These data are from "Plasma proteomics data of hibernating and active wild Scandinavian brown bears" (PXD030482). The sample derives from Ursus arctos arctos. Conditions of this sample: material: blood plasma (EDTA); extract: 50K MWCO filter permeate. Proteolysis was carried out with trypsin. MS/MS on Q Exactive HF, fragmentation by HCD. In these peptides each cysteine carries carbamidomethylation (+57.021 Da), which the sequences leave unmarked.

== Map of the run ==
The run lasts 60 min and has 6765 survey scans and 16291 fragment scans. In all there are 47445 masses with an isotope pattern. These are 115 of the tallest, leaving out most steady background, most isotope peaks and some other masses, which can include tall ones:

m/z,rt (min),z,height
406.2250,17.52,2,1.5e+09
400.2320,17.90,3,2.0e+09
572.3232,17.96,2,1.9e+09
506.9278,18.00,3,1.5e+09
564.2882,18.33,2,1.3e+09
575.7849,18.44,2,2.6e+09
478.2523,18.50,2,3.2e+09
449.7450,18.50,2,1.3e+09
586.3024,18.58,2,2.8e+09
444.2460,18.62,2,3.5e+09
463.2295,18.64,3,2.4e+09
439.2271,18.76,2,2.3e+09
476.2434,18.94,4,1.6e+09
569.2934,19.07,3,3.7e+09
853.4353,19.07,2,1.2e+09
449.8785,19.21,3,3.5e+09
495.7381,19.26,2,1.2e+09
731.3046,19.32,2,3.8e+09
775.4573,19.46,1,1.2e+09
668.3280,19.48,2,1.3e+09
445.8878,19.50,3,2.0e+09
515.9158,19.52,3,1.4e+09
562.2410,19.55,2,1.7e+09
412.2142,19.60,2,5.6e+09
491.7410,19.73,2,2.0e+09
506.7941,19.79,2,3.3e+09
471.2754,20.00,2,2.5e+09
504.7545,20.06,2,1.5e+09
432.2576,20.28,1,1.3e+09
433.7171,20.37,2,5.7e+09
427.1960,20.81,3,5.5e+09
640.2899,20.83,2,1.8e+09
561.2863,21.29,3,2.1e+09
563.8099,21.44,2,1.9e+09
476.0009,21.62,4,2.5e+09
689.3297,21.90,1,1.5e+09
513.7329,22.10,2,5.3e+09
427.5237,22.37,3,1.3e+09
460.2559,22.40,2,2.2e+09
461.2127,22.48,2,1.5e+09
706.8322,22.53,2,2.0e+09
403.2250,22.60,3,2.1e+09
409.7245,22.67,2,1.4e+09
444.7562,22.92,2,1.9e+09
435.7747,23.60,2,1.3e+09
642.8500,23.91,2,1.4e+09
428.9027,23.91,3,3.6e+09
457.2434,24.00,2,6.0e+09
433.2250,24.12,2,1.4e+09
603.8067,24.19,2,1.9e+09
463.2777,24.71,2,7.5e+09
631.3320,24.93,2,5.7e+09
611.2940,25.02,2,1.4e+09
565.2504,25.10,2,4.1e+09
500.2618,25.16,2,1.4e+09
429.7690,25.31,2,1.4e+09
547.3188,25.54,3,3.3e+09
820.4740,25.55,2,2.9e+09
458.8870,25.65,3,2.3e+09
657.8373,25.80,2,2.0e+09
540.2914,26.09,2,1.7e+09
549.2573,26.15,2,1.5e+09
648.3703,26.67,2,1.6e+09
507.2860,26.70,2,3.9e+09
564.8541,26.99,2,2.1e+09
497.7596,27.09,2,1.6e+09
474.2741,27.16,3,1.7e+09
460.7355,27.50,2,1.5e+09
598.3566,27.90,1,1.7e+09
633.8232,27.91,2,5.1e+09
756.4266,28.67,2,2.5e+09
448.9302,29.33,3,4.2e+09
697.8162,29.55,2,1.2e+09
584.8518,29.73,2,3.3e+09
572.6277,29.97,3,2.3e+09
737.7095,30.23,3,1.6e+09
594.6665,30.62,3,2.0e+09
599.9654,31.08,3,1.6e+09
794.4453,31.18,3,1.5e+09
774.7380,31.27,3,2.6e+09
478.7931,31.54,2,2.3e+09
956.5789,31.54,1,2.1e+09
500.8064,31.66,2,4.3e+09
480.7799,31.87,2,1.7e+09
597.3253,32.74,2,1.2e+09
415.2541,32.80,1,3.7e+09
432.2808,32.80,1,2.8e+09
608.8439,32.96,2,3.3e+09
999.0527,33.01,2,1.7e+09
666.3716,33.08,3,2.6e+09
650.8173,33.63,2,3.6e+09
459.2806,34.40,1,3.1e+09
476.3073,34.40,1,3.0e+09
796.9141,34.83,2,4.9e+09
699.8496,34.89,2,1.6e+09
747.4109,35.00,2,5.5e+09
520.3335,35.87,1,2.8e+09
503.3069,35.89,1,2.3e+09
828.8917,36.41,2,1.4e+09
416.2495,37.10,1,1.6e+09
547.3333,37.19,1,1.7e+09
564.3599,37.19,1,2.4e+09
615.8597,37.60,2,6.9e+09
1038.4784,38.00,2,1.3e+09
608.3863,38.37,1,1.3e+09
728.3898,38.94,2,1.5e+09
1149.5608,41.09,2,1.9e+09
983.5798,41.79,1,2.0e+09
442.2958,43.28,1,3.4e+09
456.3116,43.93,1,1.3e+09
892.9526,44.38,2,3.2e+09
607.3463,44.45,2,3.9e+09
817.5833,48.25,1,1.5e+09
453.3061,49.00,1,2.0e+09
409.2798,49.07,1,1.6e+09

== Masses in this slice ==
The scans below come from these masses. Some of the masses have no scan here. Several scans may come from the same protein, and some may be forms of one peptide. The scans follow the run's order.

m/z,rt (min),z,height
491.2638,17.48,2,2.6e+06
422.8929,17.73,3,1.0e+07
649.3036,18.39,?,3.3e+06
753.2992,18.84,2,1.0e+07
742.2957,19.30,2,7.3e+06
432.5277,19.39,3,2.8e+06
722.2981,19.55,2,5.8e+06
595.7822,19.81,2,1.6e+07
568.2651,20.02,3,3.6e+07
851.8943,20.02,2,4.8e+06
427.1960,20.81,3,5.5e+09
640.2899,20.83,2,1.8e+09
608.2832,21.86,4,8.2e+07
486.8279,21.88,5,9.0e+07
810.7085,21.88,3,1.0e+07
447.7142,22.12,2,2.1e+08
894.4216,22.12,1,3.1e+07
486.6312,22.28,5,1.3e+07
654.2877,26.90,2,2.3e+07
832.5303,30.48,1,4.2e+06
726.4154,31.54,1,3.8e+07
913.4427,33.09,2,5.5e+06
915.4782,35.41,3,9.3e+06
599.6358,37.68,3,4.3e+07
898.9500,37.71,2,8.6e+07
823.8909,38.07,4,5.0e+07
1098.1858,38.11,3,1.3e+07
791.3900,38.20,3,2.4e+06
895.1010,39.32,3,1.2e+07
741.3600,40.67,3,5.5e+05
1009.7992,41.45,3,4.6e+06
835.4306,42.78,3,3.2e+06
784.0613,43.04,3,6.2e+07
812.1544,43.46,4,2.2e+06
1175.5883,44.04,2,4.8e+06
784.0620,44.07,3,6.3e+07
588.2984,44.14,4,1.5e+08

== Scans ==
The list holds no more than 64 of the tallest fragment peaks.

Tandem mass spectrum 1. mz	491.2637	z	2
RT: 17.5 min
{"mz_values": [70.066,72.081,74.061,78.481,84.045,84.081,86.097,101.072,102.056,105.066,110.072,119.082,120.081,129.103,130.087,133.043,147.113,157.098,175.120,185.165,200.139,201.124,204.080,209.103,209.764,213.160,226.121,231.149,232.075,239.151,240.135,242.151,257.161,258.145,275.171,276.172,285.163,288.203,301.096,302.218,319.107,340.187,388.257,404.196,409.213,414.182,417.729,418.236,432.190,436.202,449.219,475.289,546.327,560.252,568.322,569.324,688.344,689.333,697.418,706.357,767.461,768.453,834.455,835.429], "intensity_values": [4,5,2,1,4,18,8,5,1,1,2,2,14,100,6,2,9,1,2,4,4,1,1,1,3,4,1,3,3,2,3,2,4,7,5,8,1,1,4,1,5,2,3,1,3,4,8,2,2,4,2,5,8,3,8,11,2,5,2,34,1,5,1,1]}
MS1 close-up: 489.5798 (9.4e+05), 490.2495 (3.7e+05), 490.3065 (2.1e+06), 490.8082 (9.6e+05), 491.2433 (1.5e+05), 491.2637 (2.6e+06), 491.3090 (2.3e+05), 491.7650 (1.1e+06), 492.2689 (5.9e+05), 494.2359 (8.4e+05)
Labelled peaks: imm(Q-NH3) 84.045; imm(K-NH3) 84.081; imm(L/I) 86.097; imm(Q) 101.072; imm(F) 120.081; y1-H2O 129.103; y1-NH3 130.087; imm(C(cam)) 133.043; y1 147.113; y2-H2O 257.161; y2-NH3 258.145; y2 275.171; b2 276.172; int(CAS-H2O) 301.096; int(CAS) 319.107; y3 388.257; y7^2 417.729; int(CASL) 432.190; b3 436.202; y4 475.289; y5 546.327; y6-H2O 688.344; y6 706.357; y7 834.455
Suggested sequence: FKCASLQK (99%)
Source protein: Albumin (ALB, A0A384C9B0, Ursus maritimus)

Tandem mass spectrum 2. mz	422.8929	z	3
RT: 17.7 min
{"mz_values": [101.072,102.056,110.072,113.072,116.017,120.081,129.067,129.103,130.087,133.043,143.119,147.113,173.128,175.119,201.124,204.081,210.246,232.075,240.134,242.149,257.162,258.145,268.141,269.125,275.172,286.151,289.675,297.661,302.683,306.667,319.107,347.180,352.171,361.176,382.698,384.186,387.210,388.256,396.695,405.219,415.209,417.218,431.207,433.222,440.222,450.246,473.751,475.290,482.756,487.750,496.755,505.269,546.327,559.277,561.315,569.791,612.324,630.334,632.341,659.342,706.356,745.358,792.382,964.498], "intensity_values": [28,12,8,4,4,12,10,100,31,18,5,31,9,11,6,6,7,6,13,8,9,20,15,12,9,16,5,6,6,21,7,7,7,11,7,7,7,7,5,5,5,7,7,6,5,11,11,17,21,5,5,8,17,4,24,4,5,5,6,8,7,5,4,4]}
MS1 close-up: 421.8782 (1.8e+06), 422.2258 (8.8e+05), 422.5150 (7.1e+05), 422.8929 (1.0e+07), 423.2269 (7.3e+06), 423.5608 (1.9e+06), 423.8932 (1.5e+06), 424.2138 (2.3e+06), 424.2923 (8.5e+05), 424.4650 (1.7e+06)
Relative to scan 1, this peptide measures about 285.14 Da heavier. Recurring here: that scan's y1, y2, y3, y4, y5 and y6. Shifted by that mass: scan 1's b2 to 561.315 (b4 here).
Labelled peaks: imm(Q) 101.072; a1 102.056; imm(F) 120.081; y1-H2O 129.103; y1-NH3 130.087; imm(C(cam)) 133.043; y1 147.113; int(SL-CO) 173.128; int(SL) 201.124; int(CA-CO) 204.081; int(CA) 232.075; int(LQ) 242.149; y2-H2O 257.162; y2-NH3 258.145; b2-H2O 268.141; b2-NH3 269.125; y2 275.172; b2 286.151; int(CAS) 319.107; b5-H2O^2 352.171; b5^2 361.176; y3 388.256; b6^2 396.695; b3-H2O 415.209; precursor-NH3^3 417.218; b7-H2O^2 431.207; b3 433.222; y4 475.290; b8-H2O^2 487.750; b8^2 496.755; y5 546.327; b4 561.315; y6 706.356; b6 792.382; y8-NH3 964.498
Suggested sequence: ERFKCASLQK (99%)
Source protein: Albumin (ALB, A0A384C9B0, Ursus maritimus)

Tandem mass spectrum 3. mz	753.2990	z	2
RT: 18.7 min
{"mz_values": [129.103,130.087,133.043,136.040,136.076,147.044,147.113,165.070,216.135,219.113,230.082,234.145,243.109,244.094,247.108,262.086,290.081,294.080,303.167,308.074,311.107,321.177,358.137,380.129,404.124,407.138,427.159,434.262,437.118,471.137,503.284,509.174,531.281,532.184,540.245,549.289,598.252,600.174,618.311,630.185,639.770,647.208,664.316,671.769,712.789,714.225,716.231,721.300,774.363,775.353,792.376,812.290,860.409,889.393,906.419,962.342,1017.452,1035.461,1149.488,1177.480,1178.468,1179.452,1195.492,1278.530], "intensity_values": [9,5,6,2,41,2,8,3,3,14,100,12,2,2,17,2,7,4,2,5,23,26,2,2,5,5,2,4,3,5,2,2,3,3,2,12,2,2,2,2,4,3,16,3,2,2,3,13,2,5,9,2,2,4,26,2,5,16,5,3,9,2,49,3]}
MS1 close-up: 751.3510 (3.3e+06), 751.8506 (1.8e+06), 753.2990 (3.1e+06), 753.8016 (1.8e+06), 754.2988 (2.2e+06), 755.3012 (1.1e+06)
Labelled peaks: y1-H2O 129.103; y1-NH3 130.087; imm(C(cam)) 133.043; imm(Y) 136.076; y1 147.113; y2-H2O 216.135; y2 234.145; int(NQ) 243.109; int(EN) 244.094; b2-CH4SO 247.108; int(CE-CO) 262.086; int(CE) 290.081; y3-H2O 303.167; int(M[Oxidation]C) 308.074; b2 311.107; y3 321.177; int(NQD) 358.137; int(CEN) 404.124; b3-CH4SO 407.138; y4 434.262; int(M[Oxidation]CE) 437.118; b3 471.137; y5-H2O 531.281; int(CENQ) 532.184; y5 549.289; y10^2 598.252; y11-CH4SO^2 639.770; y6 664.316; y11^2 671.769; b5 714.225; precursor-CH4SO^2 721.300; y7-H2O 774.363; y7-NH3 775.353; y7 792.376; y8-NH3 889.393; y8 906.419; y9-H2O 1017.452; y9 1035.461; y10-H2O 1177.480; y10-NH3 1178.468; y10 1195.492; y11-CH4SO 1278.530
Suggested sequence: YM[Oxidation]CENQDS[Formyl]ISSK (90%)
Source protein: Albumin (ALB, A0A384C9B0, Ursus maritimus)

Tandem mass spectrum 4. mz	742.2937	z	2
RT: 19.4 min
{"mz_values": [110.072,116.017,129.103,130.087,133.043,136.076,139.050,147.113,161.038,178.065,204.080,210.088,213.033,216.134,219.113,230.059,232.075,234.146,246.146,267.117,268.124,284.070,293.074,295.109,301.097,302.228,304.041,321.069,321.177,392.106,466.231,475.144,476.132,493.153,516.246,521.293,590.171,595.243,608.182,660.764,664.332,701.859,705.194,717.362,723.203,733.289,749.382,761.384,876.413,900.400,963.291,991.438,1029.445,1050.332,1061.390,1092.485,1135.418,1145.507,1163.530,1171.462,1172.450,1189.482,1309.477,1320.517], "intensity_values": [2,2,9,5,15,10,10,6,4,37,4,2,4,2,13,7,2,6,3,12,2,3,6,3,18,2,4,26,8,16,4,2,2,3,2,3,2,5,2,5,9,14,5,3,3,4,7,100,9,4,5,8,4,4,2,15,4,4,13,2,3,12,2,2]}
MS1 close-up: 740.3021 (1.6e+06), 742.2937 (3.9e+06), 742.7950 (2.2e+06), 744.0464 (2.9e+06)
Against scan 3, the neutral mass is about 22.01 Da lighter. The peaks in common include scan 3's y1, y2 and y3. Shifted by that mass, divided by the ion's charge: scan 3's y11^2 to 660.764.
Labelled peaks: y1-H2O 129.103; y1-NH3 130.087; imm(C(cam)) 133.043; imm(Y) 136.076; y1 147.113; y2-H2O 216.134; y2 234.146; a2 267.117; b2 295.109; y3 321.177; y5 521.293; y10^2 595.243; y11^2 660.764; precursor-H2O^2 733.289; y8 900.400; b7 963.291; y9 1029.445; b8 1050.332; y10-H2O 1171.462; y10-NH3 1172.450; y10 1189.482; y11 1320.517
Suggested sequence: YMCENQDSISSK, carrying a sodium ion in place of a proton (+21.982 Da) at an undetermined site (90%)
Source protein: Albumin (ALB, A0A384C9B0, Ursus maritimus)

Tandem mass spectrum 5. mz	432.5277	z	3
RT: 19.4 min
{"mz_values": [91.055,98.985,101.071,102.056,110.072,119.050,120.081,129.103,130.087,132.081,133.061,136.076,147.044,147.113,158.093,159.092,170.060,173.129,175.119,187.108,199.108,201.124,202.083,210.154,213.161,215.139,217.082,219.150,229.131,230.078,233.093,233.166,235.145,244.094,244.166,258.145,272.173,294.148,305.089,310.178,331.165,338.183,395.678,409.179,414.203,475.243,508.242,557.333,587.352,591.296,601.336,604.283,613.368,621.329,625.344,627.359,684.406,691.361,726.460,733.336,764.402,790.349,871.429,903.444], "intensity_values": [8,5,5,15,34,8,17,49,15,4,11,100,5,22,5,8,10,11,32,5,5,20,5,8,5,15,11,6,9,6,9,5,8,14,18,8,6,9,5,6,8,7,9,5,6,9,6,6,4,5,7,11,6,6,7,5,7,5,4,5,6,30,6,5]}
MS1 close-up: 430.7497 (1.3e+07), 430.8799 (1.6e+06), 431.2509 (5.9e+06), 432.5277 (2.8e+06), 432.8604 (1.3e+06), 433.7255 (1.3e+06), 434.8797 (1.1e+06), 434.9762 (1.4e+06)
Labelled peaks: imm(E) 102.056; imm(H) 110.072; imm(F) 120.081; imm(Y) 136.076; y1-NH3 158.093; y1 175.119; y6^2 395.678; y3 475.243; y4 604.283; y5 733.336; y6 790.349; y7 903.444
Suggested sequence: YNDLGEEH[Oxidation]FR (55%)
Source protein: Albumin (ALB, A0A384C9B0, Ursus maritimus), if the peptide is right

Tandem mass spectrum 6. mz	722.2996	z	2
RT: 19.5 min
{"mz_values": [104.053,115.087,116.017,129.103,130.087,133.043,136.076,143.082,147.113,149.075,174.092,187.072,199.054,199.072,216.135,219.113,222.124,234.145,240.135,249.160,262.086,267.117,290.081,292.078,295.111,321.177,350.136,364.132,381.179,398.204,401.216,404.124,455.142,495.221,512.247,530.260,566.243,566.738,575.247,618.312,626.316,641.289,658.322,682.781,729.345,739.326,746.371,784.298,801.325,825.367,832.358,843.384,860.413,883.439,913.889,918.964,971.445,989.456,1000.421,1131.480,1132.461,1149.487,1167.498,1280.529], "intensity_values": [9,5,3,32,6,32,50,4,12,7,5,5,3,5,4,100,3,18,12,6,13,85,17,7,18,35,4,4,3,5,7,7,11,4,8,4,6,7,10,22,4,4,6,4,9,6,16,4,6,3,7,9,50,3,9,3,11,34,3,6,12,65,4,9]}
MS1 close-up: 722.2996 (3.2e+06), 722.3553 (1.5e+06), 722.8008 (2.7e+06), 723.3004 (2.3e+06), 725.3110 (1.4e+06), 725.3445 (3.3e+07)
Labelled peaks: imm(M) 104.053; y1-H2O 129.103; y1-NH3 130.087; imm(C(cam)) 133.043; imm(Y) 136.076; y1 147.113; y2-H2O 216.135; y2 234.145; int(CE-CO) 262.086; a2 267.117; int(CE) 290.081; int(MC) 292.078; b2 295.111; y3 321.177; int(CEN) 404.124; b3 455.142; y10-H2O^2 566.243; y10-NH3^2 566.738; y10^2 575.247; y6 618.312; y7-NH3 729.345; y7 746.371; y8-NH3 843.384; y8 860.413; y9-H2O 971.445; y9 989.456; y10-H2O 1131.480; y10-NH3 1132.461; y10 1149.487; y11 1280.529
Suggested sequence: YMCENQD[Dehydrated]SISSK (45%); else YMCENQDS[Dehydrated]ISSK (40%)
The site of the modification is ambiguous.
Source protein: Albumin (ALB, A0A384C9B0, Ursus maritimus)

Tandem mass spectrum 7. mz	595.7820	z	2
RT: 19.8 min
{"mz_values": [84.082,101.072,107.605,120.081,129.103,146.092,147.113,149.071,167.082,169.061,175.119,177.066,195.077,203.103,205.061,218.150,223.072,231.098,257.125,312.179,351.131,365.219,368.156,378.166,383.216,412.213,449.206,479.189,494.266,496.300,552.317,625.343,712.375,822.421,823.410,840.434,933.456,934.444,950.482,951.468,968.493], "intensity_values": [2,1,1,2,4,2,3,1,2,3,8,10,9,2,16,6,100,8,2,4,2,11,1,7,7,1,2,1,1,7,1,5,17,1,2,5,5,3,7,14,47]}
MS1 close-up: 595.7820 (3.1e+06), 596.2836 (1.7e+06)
Labelled peaks: imm(Q) 101.072; y1 175.119; a2 195.077; b2-H2O 205.061; b2 223.072; int(QQ) 257.125; y2 312.179; b3 351.131; y3 383.216; b4 479.189; y4 496.300; y5 625.343; y6 712.375; y7-H2O 822.421; y7-NH3 823.410; y7 840.434; y8-H2O 950.482; y8-NH3 951.468; y8 968.493
Suggested sequence: EAQQSEIAHR and a sodium ion in place of a proton (+21.982 Da), position not fixed by the fragments (90%)
Source protein: Albumin (ALB, A0A384C9B0, Ursus maritimus)

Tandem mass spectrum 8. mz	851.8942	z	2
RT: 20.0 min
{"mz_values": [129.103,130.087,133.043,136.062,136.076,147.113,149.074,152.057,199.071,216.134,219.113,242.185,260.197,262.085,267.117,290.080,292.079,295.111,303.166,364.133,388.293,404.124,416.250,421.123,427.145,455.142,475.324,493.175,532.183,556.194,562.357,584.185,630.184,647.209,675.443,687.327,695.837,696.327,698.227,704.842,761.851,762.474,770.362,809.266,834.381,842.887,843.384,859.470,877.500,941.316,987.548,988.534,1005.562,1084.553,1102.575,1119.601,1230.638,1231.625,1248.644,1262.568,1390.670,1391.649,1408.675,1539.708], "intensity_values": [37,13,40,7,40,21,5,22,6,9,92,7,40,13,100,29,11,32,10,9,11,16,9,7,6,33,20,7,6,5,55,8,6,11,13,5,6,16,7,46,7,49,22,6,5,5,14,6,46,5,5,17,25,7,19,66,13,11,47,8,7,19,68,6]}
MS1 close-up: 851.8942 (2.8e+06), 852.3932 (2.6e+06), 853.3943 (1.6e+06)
Relative to scan 4, this peptide measures about 219.20 Da heavier. Recurring here: that scan's b2 and y1. Shifted by that mass, divided by the ion's charge: that scan's y8 to 1119.601 (y10 here), y9 to 1248.644 (y11 here), y10 to 1408.675 (y12 here), y10^2 to 704.842 (y12^2 here), y11 to 1539.708 (y13 here).
Labelled peaks: y1-H2O 129.103; y1-NH3 130.087; imm(C(cam)) 133.043; imm(Y) 136.076; y1 147.113; int(SK) 216.134; y2-H2O 242.185; y2 260.197; int(CE-CO) 262.085; a2 267.117; int(CE) 290.080; int(MC) 292.079; b2 295.111; int(SSK) 303.166; y3 388.293; int(CEN) 404.124; int(ISSK) 416.250; int(MCE) 421.123; a3 427.145; b3 455.142; y4 475.324; int(CENQ) 532.183; a4 556.194; y5 562.357; b4 584.185; y6 675.443; y12-H2O^2 695.837; y12-NH3^2 696.327; b5 698.227; y12^2 704.842; y13-NH3^2 761.851; y7 762.474; y13^2 770.362; b6-NH3 809.266; precursor-H2O^2 842.887; precursor-NH3^2 843.384; y8 877.500; b7 941.316; y9-H2O 987.548; y9-NH3 988.534; y9 1005.562; y10-NH3 1102.575; y10 1119.601; y11-H2O 1230.638; y11-NH3 1231.625; y11 1248.644; y12-H2O 1390.670; y12-NH3 1391.649; y12 1408.675; y13 1539.708
Suggested sequence: YMCENQDSISSKLK (99%)
Source protein: Albumin (ALB, A0A384C9B0, Ursus maritimus)

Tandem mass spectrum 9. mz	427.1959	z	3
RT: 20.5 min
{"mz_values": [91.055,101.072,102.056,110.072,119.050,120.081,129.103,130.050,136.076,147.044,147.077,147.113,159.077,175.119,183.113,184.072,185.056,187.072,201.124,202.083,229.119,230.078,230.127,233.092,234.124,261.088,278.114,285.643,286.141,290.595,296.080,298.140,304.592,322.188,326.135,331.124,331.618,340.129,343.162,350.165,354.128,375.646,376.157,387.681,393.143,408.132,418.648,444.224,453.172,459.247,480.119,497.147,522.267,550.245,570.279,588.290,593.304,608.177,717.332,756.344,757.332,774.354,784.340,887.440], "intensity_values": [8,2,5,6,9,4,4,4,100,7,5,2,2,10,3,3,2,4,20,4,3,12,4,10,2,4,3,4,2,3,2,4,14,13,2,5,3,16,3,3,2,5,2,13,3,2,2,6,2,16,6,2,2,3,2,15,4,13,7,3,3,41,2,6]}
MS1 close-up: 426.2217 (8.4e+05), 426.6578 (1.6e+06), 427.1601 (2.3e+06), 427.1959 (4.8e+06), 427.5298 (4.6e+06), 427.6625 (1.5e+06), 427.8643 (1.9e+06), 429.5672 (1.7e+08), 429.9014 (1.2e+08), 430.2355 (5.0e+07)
Labelled peaks: imm(E) 102.056; imm(H) 110.072; imm(F) 120.081; imm(Y) 136.076; int(GE-CO) 159.077; y1 175.119; int(GE) 187.072; int(DL-CO) 201.124; int(ND-CO) 202.083; int(DL) 229.119; int(ND) 230.078; y3^2 230.127; b2-NH3 261.088; b2 278.114; y4-H2O^2 285.643; int(DLG) 286.141; y2 322.188; int(NDL) 343.162; y5-H2O^2 350.165; y6^2 387.681; b3 393.143; y7^2 444.224; int(GEEH) 453.172; y3 459.247; y9-NH3^2 550.245; y4-H2O 570.279; y4 588.290; y5 717.332; y6-H2O 756.344; y6-NH3 757.332; y6 774.354; y7 887.440
Suggested sequence: YNDLGEEHFR (99%)
Source protein: Albumin (ALB, A0A384C9B0, Ursus maritimus)

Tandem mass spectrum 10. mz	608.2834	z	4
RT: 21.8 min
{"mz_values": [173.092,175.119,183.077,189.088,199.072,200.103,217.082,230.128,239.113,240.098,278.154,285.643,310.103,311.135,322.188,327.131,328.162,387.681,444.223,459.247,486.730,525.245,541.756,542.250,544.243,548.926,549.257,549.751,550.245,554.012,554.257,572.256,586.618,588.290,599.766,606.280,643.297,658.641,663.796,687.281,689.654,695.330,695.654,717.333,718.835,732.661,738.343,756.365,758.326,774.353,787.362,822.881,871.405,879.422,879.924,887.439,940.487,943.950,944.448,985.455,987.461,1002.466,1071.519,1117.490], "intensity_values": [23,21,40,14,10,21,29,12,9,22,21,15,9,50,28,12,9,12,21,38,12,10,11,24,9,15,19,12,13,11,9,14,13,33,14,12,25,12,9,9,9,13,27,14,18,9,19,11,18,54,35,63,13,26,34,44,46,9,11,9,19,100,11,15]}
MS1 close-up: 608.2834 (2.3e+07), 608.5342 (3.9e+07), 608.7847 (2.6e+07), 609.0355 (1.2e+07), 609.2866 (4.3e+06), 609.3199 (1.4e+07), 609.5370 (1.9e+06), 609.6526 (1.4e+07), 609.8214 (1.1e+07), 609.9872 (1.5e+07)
Against scan 9, this peptide measures about 1150.54 Da heavier. The peaks in common include that scan's y3, y3^2, y4, y5, y6, y6^2, y7 and y7^2.
Labelled peaks: a2 173.092; y1 175.119; b2-H2O 183.077; int(SE-CO) 189.088; int(SE-H2O) 199.072; int(AQ) 200.103; int(SE) 217.082; y3^2 230.128; y4-H2O^2 285.643; b3-H2O 311.135; y2 322.188; int(AQQ) 328.162; y6^2 387.681; y7^2 444.223; y3 459.247; y12^3 525.245; b5 544.243; y13^3 548.926; y13^3+i 549.257; y9-H2O^2 550.245; int(HRYN[Deamidated]) 572.256; y14^3 586.618; y4 588.290; y16^3 658.641; y5 717.333; y11^2 718.835; y6 774.353; y12^2 787.362; y13^2 822.881; y14^2 879.422; y14^2+i 879.924; y7 887.439; y15^2 943.950; y15^2+i 944.448; y16^2 987.461; y8 1002.466; y9 1117.490
Suggested sequence: EAQQSEIAHRYN[Deamidated]DLGEEHFR (98%)
Source protein: Albumin (ALB, A0A384C9B0, Ursus maritimus)

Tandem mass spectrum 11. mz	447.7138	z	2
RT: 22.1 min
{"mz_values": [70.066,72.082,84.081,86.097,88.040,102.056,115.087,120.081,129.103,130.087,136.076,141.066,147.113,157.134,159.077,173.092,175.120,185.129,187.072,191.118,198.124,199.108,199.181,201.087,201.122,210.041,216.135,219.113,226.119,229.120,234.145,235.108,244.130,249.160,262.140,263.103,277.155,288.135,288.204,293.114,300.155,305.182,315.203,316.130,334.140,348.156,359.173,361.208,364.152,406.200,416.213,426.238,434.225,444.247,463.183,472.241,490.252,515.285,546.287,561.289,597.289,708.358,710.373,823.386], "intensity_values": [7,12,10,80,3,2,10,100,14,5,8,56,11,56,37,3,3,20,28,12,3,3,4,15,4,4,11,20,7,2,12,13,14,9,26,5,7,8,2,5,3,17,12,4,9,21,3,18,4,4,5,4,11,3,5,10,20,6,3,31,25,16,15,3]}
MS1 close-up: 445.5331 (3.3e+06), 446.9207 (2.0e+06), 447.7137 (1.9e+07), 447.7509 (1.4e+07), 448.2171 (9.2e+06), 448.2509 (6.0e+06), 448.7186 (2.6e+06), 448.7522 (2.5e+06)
Labelled peaks: imm(V) 72.082; imm(K-NH3) 84.081; imm(D) 88.040; imm(E) 102.056; imm(F) 120.081; y1-H2O 129.103; y1-NH3 130.087; y1 147.113; a2 159.077; b2 187.072; y2-H2O 244.130; y2 262.140; int(AEV) 300.155; b3-H2O 316.130; b3 334.140; int(FAE) 348.156; y3 361.208; int(DFAE) 463.183; y4-H2O 472.241; y4 490.252; y5 561.289; y6 708.358; y7 823.386
Suggested sequence: ADFAEVS[Formyl]K (90%)
Source protein: Albumin (ALB, A0A384C9B0, Ursus maritimus)

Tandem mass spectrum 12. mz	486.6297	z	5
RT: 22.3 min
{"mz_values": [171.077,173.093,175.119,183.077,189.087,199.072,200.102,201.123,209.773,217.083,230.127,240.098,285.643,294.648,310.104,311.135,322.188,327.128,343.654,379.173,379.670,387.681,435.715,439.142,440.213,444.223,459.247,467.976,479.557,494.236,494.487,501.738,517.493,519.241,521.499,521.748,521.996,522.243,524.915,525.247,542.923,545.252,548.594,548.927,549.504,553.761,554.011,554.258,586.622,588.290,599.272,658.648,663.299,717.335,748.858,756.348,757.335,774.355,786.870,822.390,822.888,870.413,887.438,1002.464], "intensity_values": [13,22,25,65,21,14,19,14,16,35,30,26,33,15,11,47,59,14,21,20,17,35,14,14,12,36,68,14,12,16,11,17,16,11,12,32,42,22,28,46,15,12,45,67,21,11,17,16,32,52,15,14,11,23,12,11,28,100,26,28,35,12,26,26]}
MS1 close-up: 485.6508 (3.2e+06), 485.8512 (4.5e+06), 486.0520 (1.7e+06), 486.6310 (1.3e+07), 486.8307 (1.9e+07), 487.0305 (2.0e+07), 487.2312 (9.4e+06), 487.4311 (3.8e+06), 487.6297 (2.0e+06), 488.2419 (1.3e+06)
Against scan 10, this peptide measures about 0.99 Da lighter. Shared peaks include scan 10's y3^2, y4, y5, y6, y6^2, y7, y7^2 and y8. Shifted by that mass, divided by the ion's charge: scan 10's y12^2 to 786.870, y12^3 to 524.915, y13^2 to 822.390, y13^3 to 548.594.
Labelled peaks: a2 173.093; y1 175.119; b2-H2O 183.077; int(SE-CO) 189.087; int(SE-H2O) 199.072; int(AQ) 200.102; int(SE) 217.083; y3^2 230.127; y4-H2O^2 285.643; y4^2 294.648; b3-H2O 311.135; y2 322.188; y6^2 387.681; y7^2 444.223; y3 459.247; y8^2 501.738; y12^3 524.915; y12^3+i 525.247; y13^3 548.594; y13^3+i 548.927; y4 588.290; y5 717.335; y6-H2O 756.348; y6-NH3 757.335; y6 774.355; y12^2 786.870; y13^2 822.390; y13^2+i 822.888; y7-NH3 870.413; y7 887.438; y8 1002.464
Suggested sequence: EAQQSEIAHRYNDLGEEHFR (99%)
Source protein: Albumin (ALB, A0A384C9B0, Ursus maritimus)

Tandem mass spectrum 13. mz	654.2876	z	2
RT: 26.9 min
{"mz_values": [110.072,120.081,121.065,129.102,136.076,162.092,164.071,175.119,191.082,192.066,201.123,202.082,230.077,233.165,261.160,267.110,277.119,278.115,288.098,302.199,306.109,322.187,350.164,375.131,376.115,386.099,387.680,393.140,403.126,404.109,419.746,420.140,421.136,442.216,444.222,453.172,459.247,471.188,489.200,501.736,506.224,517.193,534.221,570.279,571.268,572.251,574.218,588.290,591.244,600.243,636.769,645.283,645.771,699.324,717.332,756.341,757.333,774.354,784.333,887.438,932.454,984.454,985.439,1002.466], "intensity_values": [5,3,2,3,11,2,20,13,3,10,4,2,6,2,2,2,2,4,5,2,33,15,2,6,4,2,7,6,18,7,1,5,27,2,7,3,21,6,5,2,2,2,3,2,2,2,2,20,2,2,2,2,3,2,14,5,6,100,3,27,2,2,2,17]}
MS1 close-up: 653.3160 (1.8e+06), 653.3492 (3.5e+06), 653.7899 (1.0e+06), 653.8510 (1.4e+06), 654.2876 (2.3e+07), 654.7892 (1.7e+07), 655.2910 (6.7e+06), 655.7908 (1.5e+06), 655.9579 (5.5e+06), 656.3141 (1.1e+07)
Against scan 9, the neutral mass is about 27.99 Da heavier. The peaks in common include scan 9's y2, y3, y4, y5, y6, y6^2, y7 and y7^2. Moved by the same mass: that scan's b2 to 306.109, b3 to 421.136.
Labelled peaks: imm(H) 110.072; imm(F) 120.081; imm(Y) 136.076; a1 164.071; y1 175.119; b1 192.066; int(ND-CO) 202.082; int(ND) 230.077; int(EH) 267.110; a2 278.115; b2-H2O 288.098; b2 306.109; y2 322.187; y5-H2O^2 350.164; y6^2 387.680; a3 393.140; b3-H2O 403.126; b3-NH3 404.109; b3 421.136; y3-NH3 442.216; y7^2 444.222; int(GEEH) 453.172; y3 459.247; y8^2 501.736; a4 506.224; b4-NH3 517.193; b4 534.221; y4-H2O 570.279; y4-NH3 571.268; b5-NH3 574.218; y4 588.290; b5 591.244; precursor-H2O^2 645.283; precursor-NH3^2 645.771; y5-H2O 699.324; y5 717.332; y6-H2O 756.341; y6-NH3 757.333; y6 774.354; y7 887.438; y8-H2O 984.454; y8-NH3 985.439; y8 1002.466
Suggested sequence: [Formyl]-YNDLGEEHFR (70%)
Source protein: Albumin (ALB, A0A384C9B0, Ursus maritimus), if the peptide is right

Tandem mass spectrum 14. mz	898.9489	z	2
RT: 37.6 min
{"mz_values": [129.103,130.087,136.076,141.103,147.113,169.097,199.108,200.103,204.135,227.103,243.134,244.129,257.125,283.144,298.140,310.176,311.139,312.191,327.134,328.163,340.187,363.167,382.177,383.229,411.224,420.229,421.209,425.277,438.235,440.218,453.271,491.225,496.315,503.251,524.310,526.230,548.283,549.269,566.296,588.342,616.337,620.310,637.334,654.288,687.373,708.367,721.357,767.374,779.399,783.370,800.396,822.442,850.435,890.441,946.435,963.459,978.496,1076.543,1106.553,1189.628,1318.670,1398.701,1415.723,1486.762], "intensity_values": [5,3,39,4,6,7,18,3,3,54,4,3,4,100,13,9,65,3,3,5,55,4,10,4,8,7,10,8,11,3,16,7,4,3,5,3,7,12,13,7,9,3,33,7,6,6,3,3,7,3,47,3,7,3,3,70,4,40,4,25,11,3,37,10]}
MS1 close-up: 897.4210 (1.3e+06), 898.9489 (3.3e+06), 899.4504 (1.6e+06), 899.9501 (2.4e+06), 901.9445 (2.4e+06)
Labelled peaks: y1-H2O 129.103; y1-NH3 130.087; imm(Y) 136.076; int(AP-CO) 141.103; y1 147.113; int(AP) 169.097; int(PE-CO) 199.108; int(AQ) 200.103; int(PE) 227.103; int(EL) 243.134; int(QQ) 257.125; a2 283.144; int(APE) 298.140; y2 310.176; b2 311.139; int(YY) 327.134; int(AQQ) 328.163; int(PEL) 340.187; int(YAQ) 363.167; b3 382.177; int(APEL) 411.224; y3-NH3 421.209; y3 438.235; int(LYY) 440.218; int(PELL) 453.271; int(YAQQ) 491.225; int(YYAQ) 526.230; y4-H2O 548.283; y4-NH3 549.269; y4 566.296; int(PELLY) 616.337; y5-NH3 620.310; y5 637.334; y11^2 708.367; b6 721.357; int(PELLYY) 779.399; y6-NH3 783.370; y6 800.396; precursor-NH3^2 890.441; y7-NH3 946.435; y7 963.459; y8 1076.543; y9 1189.628; y10 1318.670; y11-NH3 1398.701; y11 1415.723; y12 1486.762
Suggested sequence: FYAPELLYYAQQYK (99%)
Source protein: Albumin (ALB, A0A384C9B0, Ursus maritimus)

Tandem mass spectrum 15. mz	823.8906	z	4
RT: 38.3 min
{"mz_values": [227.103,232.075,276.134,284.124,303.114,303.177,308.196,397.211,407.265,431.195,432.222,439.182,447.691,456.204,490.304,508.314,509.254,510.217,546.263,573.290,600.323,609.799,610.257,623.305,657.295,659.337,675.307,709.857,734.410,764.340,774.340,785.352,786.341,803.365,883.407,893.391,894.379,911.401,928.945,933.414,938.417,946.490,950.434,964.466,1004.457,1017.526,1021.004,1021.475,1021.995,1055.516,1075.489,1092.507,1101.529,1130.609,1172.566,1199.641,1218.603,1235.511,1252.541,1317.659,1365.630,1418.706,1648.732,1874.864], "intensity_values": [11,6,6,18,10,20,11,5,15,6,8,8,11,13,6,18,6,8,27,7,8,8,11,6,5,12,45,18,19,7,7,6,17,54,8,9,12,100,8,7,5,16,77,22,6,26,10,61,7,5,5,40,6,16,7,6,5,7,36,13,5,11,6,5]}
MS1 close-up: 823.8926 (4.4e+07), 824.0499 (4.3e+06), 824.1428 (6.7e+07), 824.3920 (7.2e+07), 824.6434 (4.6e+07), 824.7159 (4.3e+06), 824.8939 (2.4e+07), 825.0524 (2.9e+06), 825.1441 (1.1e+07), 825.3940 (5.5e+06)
Labelled peaks: int(PE) 227.103; int(CA) 232.075; int(FQ) 276.134; int(PDA) 284.124; int(CAA) 303.114; y2 303.177; int(PPL) 308.196; int(PDAL) 397.211; int(PPLV) 407.265; y3 432.222; int(PEPD) 439.182; b8-NH3^2 447.691; b8^2 456.204; int(PPLVT) 508.314; int(PEPDA) 510.217; y4 546.263; b11^2 609.799; b5 610.257; int(PEPDAL) 623.305; y5-H2O 657.295; b12^2 659.337; y5 675.307; b13^2 709.857; b7 764.340; y6-H2O 785.352; y6-NH3 786.341; y6 803.365; a8 883.407; b8-H2O 893.391; b8-NH3 894.379; b8 911.401; b17^2 928.945; y7-NH3 933.414; y7 950.434; b18^2 964.466; b19^2 1021.004; y8 1021.475; y9-NH3 1075.489; y9 1092.507; b11 1218.603; y10-NH3 1235.511; y10 1252.541; b12 1317.659; y11 1365.630; b13 1418.706; y14 1648.732
Suggested sequence: HKDDNPGFPPLVTPEPDALCAAFQENEQR (99%)
Source protein: Albumin (ALB, A0A384C9B0, Ursus maritimus)

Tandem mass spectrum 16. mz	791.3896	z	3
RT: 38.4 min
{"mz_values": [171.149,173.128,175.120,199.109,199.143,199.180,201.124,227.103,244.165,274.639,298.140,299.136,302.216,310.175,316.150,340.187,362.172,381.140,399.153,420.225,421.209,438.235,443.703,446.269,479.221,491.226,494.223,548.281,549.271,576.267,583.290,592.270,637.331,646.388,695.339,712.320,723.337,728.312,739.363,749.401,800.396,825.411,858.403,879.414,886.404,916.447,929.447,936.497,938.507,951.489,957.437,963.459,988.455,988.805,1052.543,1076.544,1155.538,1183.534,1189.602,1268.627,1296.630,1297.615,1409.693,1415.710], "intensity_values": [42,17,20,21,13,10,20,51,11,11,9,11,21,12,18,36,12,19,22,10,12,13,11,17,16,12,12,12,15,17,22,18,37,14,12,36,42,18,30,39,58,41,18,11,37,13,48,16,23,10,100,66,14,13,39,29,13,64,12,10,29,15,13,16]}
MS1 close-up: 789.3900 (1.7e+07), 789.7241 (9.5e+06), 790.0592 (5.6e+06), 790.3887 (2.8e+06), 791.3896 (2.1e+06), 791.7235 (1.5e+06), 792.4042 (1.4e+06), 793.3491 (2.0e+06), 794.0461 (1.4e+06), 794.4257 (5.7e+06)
Labelled peaks: none
Suggested sequence: not identified

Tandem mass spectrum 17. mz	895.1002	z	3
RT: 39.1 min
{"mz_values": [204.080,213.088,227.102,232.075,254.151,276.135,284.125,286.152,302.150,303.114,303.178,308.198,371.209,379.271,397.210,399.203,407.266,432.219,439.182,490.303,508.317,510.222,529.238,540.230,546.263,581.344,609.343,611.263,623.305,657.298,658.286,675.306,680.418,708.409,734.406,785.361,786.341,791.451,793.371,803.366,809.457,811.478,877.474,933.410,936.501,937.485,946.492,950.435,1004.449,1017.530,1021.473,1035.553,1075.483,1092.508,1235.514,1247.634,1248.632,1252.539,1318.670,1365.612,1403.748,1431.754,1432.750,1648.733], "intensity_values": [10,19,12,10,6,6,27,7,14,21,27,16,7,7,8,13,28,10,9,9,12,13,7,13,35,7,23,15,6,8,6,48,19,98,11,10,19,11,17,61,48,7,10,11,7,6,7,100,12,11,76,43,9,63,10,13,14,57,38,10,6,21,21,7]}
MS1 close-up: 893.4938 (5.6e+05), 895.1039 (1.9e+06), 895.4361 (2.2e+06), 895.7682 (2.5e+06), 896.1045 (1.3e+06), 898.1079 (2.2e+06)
Compared with scan 15, this peptide measures about 609.25 Da lighter. Recurring here: that scan's y5, y6, y7, y8, y9, y10, y11 and y14. Moved by the same mass: scan 15's b8 to 302.150 (b3 here), b11 to 609.343 (b6 here), b12 to 708.409 (b7 here), b13 to 809.457 (b8 here).
Labelled peaks: int(CA-CO) 204.080; int(PD) 213.088; int(PE) 227.102; int(CA) 232.075; int(FQ) 276.135; int(PDA) 284.125; y2-NH3 286.152; b3 302.150; int(CAA) 303.114; y2 303.178; int(PPL) 308.198; a4 371.209; int(PDAL) 397.210; b4 399.203; int(PPLV) 407.266; y3 432.219; int(PEPD) 439.182; int(PPLVT) 508.317; int(PEPDA) 510.222; y4-NH3 529.238; y4 546.263; a6 581.344; b6 609.343; int(PEPDAL) 623.305; y5-H2O 657.298; y5-NH3 658.286; y5 675.306; a7 680.418; b7 708.409; y6-H2O 785.361; y6-NH3 786.341; b8-H2O 791.451; y6 803.366; b8 809.457; y7-NH3 933.410; y7 950.435; y8-NH3 1004.449; y8 1021.473; b10 1035.553; y9-NH3 1075.483; y9 1092.508; y10-NH3 1235.514; b12 1247.634; b12+i 1248.632; y10 1252.539; b13 1318.670; y11 1365.612; b14 1431.754; b14+i 1432.750; y14 1648.733
Suggested sequence: PGFPPLVTPEPDALCAAFQENEQR (99%)
Source protein: Albumin (ALB, A0A384C9B0, Ursus maritimus)

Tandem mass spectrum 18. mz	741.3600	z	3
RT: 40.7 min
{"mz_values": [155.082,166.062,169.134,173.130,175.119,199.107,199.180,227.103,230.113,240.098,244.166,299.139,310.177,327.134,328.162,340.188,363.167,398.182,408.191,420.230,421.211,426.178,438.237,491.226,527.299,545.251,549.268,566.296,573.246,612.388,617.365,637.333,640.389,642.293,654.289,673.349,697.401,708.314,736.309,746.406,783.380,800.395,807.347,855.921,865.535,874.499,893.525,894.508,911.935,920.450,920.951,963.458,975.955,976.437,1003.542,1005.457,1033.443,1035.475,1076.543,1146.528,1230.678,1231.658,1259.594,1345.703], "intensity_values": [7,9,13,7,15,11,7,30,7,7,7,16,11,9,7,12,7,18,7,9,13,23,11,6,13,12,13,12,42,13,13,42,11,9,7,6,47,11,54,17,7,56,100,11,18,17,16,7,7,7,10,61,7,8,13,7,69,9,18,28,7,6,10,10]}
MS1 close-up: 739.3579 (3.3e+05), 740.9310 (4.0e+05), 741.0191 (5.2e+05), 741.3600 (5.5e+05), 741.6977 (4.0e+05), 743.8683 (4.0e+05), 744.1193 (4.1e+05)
Against scan 14, this peptide measures about 425.17 Da heavier. The peaks in common include that scan's y2, y3, y4, y5, y6, y7 and y8. Moved by the same mass: that scan's b2 to 736.309 (b5 here), b3 to 807.347 (b6 here), b6 to 1146.528 (b9 here).
Labelled peaks: b1 166.062; int(PE-CO) 199.107; int(PE) 227.103; int(YY-CO) 299.139; y2 310.177; int(YY) 327.134; int(AQQ) 328.162; int(PEL) 340.188; int(YAQ) 363.167; a3 398.182; int(PYF) 408.191; y3-NH3 421.211; b3 426.178; y3 438.237; int(YAQQ) 491.226; a4 545.251; y4-NH3 549.268; y4 566.296; b4 573.246; y5 637.333; int(PYFYA) 642.293; a5 708.314; b5 736.309; y6 800.395; b6 807.347; y7 963.458; b8 1033.443; y8 1076.543; b9 1146.528
Suggested sequence: [Formyl]-HPYFYAPELLYYAQQYK (90%)
Source protein: Albumin (ALB, A0A384C9B0, Ursus maritimus)

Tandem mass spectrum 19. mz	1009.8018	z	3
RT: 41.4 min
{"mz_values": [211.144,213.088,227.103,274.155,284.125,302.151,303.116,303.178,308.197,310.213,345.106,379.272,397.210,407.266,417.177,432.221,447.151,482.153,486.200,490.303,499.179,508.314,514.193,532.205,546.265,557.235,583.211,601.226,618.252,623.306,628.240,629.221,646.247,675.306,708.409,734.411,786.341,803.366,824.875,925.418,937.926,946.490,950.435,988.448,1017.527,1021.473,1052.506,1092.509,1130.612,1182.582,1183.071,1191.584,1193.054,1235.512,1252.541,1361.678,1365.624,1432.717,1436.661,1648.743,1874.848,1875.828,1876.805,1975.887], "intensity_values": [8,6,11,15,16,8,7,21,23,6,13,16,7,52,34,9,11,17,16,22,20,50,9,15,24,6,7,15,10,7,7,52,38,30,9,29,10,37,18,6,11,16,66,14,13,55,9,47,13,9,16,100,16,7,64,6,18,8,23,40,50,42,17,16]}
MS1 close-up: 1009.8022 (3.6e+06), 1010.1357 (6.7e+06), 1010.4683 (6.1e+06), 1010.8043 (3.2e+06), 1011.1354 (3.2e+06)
Relative to scan 15, this peptide measures about 265.15 Da lighter. Shared peaks include scan 15's y5, y6, y7, y8, y9, y10, y11 and y14. Shifted by that mass: scan 15's b5 to 345.106 (b3 here), b7 to 499.179 (b5 here), b8 to 646.247 (b6 here), b12 to 1052.506 (b10 here).
Labelled peaks: int(PL) 211.144; int(PD) 213.088; int(PE) 227.103; int(PDA) 284.125; int(PGF) 302.151; y2 303.178; int(PPL) 308.197; int(PLV) 310.213; b3 345.106; int(PDAL) 397.210; int(PPLV) 407.266; y3 432.221; b5-NH3 482.153; b5 499.179; int(PPLVT) 508.314; y4 546.265; a6 618.252; int(PEPDAL) 623.306; b6-H2O 628.240; b6-NH3 629.221; b6 646.247; y5 675.306; y6-NH3 786.341; y6 803.366; y14^2 824.875; y16^2 937.926; y7 950.435; y17^2 988.448; y8 1021.473; b10 1052.506; y9 1092.509; y21-NH3^2 1183.071; y21^2 1191.584; y10-NH3 1235.512; y10 1252.541; y11 1365.624; y12 1436.661; y14 1648.743; y16 1874.848; y17 1975.887
Suggested sequence: DDNPGFPPLVTPEPDALCAAFQENEQR (99%)
Source protein: Albumin (ALB, A0A384C9B0, Ursus maritimus)

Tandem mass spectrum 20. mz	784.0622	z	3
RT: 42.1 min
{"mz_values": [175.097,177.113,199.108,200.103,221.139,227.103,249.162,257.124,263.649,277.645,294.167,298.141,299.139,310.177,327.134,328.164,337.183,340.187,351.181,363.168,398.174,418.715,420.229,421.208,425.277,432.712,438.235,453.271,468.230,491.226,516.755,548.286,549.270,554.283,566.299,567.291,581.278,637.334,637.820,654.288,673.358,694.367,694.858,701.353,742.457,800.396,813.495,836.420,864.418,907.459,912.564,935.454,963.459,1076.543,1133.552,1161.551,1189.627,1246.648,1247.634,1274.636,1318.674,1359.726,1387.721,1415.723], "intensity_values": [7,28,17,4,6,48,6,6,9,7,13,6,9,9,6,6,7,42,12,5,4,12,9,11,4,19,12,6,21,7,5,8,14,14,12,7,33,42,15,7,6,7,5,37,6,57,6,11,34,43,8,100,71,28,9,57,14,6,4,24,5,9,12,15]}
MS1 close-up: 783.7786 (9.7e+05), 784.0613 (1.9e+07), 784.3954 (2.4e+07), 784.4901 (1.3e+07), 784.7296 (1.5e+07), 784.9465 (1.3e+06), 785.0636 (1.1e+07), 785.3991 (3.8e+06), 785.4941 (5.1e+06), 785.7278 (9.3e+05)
Relative to scan 14, this peptide measures about 553.28 Da heavier. Shared peaks include that scan's y4, y5, y6, y7, y8, y9, y10 and y11. Shifted by that mass: scan 14's b2 to 864.418 (b6 here), b3 to 935.454 (b7 here), b6 to 1274.636 (b10 here).
Labelled peaks: int(PE-CO) 199.108; int(AQ) 200.103; int(PE) 227.103; int(QQ) 257.124; b4^2 277.645; b2 294.167; int(APE) 298.141; int(YY-CO) 299.139; y2 310.177; int(YY) 327.134; int(AQQ) 328.164; int(PEL) 340.187; b5^2 351.181; int(YAQ) 363.168; int(YYA) 398.174; y3-NH3 421.208; b6^2 432.712; y3 438.235; int(PELL) 453.271; b7^2 468.230; int(YAQQ) 491.226; b8^2 516.755; y4-H2O 548.286; y4-NH3 549.270; b4 554.283; y4 566.299; b9^2 581.278; y5 637.334; b10^2 637.820; a5 673.358; b11^2 694.367; b5 701.353; y6 800.396; a6 836.420; b6 864.418; a7 907.459; b7 935.454; y7 963.459; y8 1076.543; a9 1133.552; b9 1161.551; y9 1189.627; b10 1274.636; y10 1318.674; a11 1359.726; b11 1387.721; y11 1415.723
Suggested sequence: RHPYFYAPELLYYAQQYK (99%)
Source protein: Albumin (ALB, A0A384C9B0, Ursus maritimus)

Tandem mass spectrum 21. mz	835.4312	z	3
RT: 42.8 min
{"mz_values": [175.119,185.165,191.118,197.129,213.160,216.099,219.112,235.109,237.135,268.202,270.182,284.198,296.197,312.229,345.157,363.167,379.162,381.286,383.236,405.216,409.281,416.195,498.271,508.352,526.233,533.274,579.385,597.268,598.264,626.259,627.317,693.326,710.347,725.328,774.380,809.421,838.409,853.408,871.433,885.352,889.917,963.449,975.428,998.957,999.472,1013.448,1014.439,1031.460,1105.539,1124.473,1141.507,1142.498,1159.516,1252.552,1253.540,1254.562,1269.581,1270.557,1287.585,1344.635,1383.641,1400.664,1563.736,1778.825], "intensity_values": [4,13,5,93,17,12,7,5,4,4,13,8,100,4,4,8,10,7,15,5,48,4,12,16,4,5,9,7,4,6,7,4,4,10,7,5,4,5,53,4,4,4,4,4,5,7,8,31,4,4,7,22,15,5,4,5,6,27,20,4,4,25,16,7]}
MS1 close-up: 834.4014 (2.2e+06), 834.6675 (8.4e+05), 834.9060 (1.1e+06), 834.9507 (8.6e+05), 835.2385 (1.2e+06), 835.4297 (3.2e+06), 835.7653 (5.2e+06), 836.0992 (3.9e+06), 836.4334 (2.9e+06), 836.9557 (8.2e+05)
Labelled peaks: int(LV-CO) 185.165; int(AF-CO) 191.118; b2 197.129; int(LV) 213.160; int(SQ) 216.099; int(AF) 219.112; int(FS) 235.109; int(HV) 237.135; a3 268.202; int(LVA) 284.198; b3 296.197; int(VLV) 312.229; int(FSQ-H2O) 345.157; int(FSQ) 363.167; int(SQY) 379.162; a4 381.286; y3 383.236; int(QYL) 405.216; b4 409.281; y4 498.271; b5 508.352; int(FSQY) 526.233; int(QYLQ) 533.274; b6 579.385; int(PFEDH) 626.259; y5 627.317; int(PFEDHV) 725.328; y6 774.380; y7 871.433; y14^2 889.917; y15^2 963.449; y16^2 998.957; y8-H2O 1013.448; y8-NH3 1014.439; y8 1031.460; y9-H2O 1141.507; y9-NH3 1142.498; y9 1159.516; y10-H2O 1269.581; y10-NH3 1270.557; y10 1287.585; y11-NH3 1383.641; y11 1400.664; y12 1563.736; y14 1778.825
Suggested sequence: [Delta:H(2)C(2)]-GLVLVAFSQYLQQCPFEDHVK (90%)
Source protein: Albumin (ALB, A0A384C9B0, Ursus maritimus)

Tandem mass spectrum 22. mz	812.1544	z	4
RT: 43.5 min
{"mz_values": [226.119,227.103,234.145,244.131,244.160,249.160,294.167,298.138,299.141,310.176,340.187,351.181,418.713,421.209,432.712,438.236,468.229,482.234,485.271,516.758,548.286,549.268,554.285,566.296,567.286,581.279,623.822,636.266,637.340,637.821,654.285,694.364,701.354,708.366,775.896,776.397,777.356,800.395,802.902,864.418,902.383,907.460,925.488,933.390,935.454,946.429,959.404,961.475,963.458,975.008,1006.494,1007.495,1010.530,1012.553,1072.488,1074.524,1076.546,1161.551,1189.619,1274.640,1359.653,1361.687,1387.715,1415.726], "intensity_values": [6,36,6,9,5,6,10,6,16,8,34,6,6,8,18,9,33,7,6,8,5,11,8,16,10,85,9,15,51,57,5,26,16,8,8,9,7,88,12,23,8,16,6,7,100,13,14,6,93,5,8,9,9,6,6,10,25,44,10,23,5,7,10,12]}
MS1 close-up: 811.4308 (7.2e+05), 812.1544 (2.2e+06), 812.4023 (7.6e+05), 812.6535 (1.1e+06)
Labelled peaks: a2 249.160; int(APE) 298.138; y2 310.176; int(PEL) 340.187; y3-NH3 421.209; y3 438.236; y7^2 482.234; y4-H2O 548.286; y4-NH3 549.268; int(RHPY) 554.285; y4 566.296; y11^2 708.366; y6 800.395; y7-NH3 946.429; y7 963.458; y8 1076.546; y9 1189.619; y11 1415.726
Suggested sequence: YLYEVARRHPYFYAPELLYYAQQYK at M+1 (90%)
Source protein: Albumin (ALB, A0A384C9B0, Ursus maritimus)

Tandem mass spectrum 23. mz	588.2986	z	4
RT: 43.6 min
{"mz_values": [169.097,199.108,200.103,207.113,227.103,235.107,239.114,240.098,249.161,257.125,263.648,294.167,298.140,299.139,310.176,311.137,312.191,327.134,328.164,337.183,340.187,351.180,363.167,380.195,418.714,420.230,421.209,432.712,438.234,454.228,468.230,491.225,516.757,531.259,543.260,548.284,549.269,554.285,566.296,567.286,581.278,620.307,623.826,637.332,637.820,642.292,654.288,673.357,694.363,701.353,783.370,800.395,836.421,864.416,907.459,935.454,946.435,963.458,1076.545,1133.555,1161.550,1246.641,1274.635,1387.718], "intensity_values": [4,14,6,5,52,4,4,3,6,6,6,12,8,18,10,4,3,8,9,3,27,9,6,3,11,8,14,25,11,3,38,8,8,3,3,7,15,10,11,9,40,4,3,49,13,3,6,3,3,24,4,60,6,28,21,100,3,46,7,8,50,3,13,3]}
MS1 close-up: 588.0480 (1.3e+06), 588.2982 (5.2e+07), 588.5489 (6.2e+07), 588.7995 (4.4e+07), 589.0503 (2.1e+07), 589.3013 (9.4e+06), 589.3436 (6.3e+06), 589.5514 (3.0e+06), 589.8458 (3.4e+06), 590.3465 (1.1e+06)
The same neutral mass as scan 20, in a different charge state. Recurring here: that scan's b11^2, y2, y3, y4, y5, y6, y7 and y8.
Labelled peaks: int(AP) 169.097; int(PE-CO) 199.108; int(AQ) 200.103; int(YA-CO) 207.113; int(PE) 227.103; int(YA) 235.107; int(QQ) 257.125; b2 294.167; int(APE) 298.140; int(YY-CO) 299.139; y2 310.176; int(YF) 311.137; int(YY) 327.134; int(AQQ) 328.164; int(PEL) 340.187; b5^2 351.180; int(YAQ) 363.167; y3-NH3 421.209; b6^2 432.712; y3 438.234; b7^2 468.230; int(YAQQ) 491.225; b8^2 516.757; y4-H2O 548.284; y4-NH3 549.269; b4 554.285; y4 566.296; b9^2 581.278; y5-NH3 620.307; y5 637.332; b10^2 637.820; int(PYFYA) 642.292; a5 673.357; b11^2 694.363; b5 701.353; y6-NH3 783.370; y6 800.395; a6 836.421; b6 864.416; a7 907.459; b7 935.454; y7-NH3 946.435; y7 963.458; y8 1076.545; a9 1133.555; b9 1161.550; a10 1246.641; b10 1274.635; b11 1387.718
Suggested sequence: RHPYFYAPELLYYAQQYK (99%)
Source protein: Albumin (ALB, A0A384C9B0, Ursus maritimus)

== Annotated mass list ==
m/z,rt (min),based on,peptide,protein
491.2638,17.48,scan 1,FKCASLQK,ALB
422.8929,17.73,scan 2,ERFKCASLQK,ALB
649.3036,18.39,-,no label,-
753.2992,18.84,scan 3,YM[Oxidation]CENQDS[Formyl]ISSK,ALB
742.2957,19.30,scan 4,"YMCENQDSISSK plus a sodium ion in place of a proton (+21.982 Da), site not determined",ALB
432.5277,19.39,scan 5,YNDLGEEH[Oxidation]FR (uncertain),"ALB, if the peptide is right"
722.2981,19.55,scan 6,YMCENQD[Dehydrated]SISSK (site uncertain),ALB
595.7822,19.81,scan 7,EAQQSEIAHR with a sodium ion in place of a proton (+21.982 Da); the site is not settled,ALB
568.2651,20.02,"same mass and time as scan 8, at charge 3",YMCENQDSISSKLK,ALB
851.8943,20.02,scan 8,YMCENQDSISSKLK,ALB
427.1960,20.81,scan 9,YNDLGEEHFR,ALB
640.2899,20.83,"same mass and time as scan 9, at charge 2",YNDLGEEHFR,ALB
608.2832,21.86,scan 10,EAQQSEIAHRYN[Deamidated]DLGEEHFR,ALB
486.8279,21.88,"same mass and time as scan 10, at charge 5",EAQQSEIAHRYN[Deamidated]DLGEEHFR,ALB
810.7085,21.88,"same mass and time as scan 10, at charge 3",EAQQSEIAHRYN[Deamidated]DLGEEHFR,ALB
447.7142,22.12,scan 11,ADFAEVS[Formyl]K,ALB
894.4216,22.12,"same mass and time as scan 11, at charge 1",ADFAEVS[Formyl]K,ALB
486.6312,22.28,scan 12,EAQQSEIAHRYNDLGEEHFR,ALB
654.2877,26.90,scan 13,[Formyl]-YNDLGEEHFR (uncertain),"ALB, if the peptide is right"
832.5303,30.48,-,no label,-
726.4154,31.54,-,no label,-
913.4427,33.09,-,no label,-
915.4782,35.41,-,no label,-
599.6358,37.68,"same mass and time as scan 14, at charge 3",FYAPELLYYAQQYK,ALB
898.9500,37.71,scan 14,FYAPELLYYAQQYK,ALB
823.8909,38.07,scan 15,HKDDNPGFPPLVTPEPDALCAAFQENEQR,ALB
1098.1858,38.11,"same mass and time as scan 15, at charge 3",HKDDNPGFPPLVTPEPDALCAAFQENEQR,ALB
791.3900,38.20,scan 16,no label,-
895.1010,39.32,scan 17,PGFPPLVTPEPDALCAAFQENEQR,ALB
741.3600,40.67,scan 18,[Formyl]-HPYFYAPELLYYAQQYK,ALB
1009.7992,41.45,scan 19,DDNPGFPPLVTPEPDALCAAFQENEQR,ALB
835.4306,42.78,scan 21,[Delta:H(2)C(2)]-GLVLVAFSQYLQQCPFEDHVK,ALB
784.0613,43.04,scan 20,RHPYFYAPELLYYAQQYK,ALB
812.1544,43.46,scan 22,YLYEVARRHPYFYAPELLYYAQQYK at M+1,ALB
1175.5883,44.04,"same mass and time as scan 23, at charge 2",RHPYFYAPELLYYAQQYK,ALB
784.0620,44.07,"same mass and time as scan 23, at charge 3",RHPYFYAPELLYYAQQYK,ALB
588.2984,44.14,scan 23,RHPYFYAPELLYYAQQYK,ALB

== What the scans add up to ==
- Scans 1, 2, 3, 4, 6, 7, 8, 9, 10, 11, 12, 14, 15, 17, 18, 19, 20, 21, 22 and 23: 16 peptides of Albumin (ALB, A0A384C9B0, Ursus maritimus). These scans cover residues 25-65, 129-157, 162-186, 220-229, 250-257 and 287-300 of its 608 residues. Scans 5 and 13 may belong here too.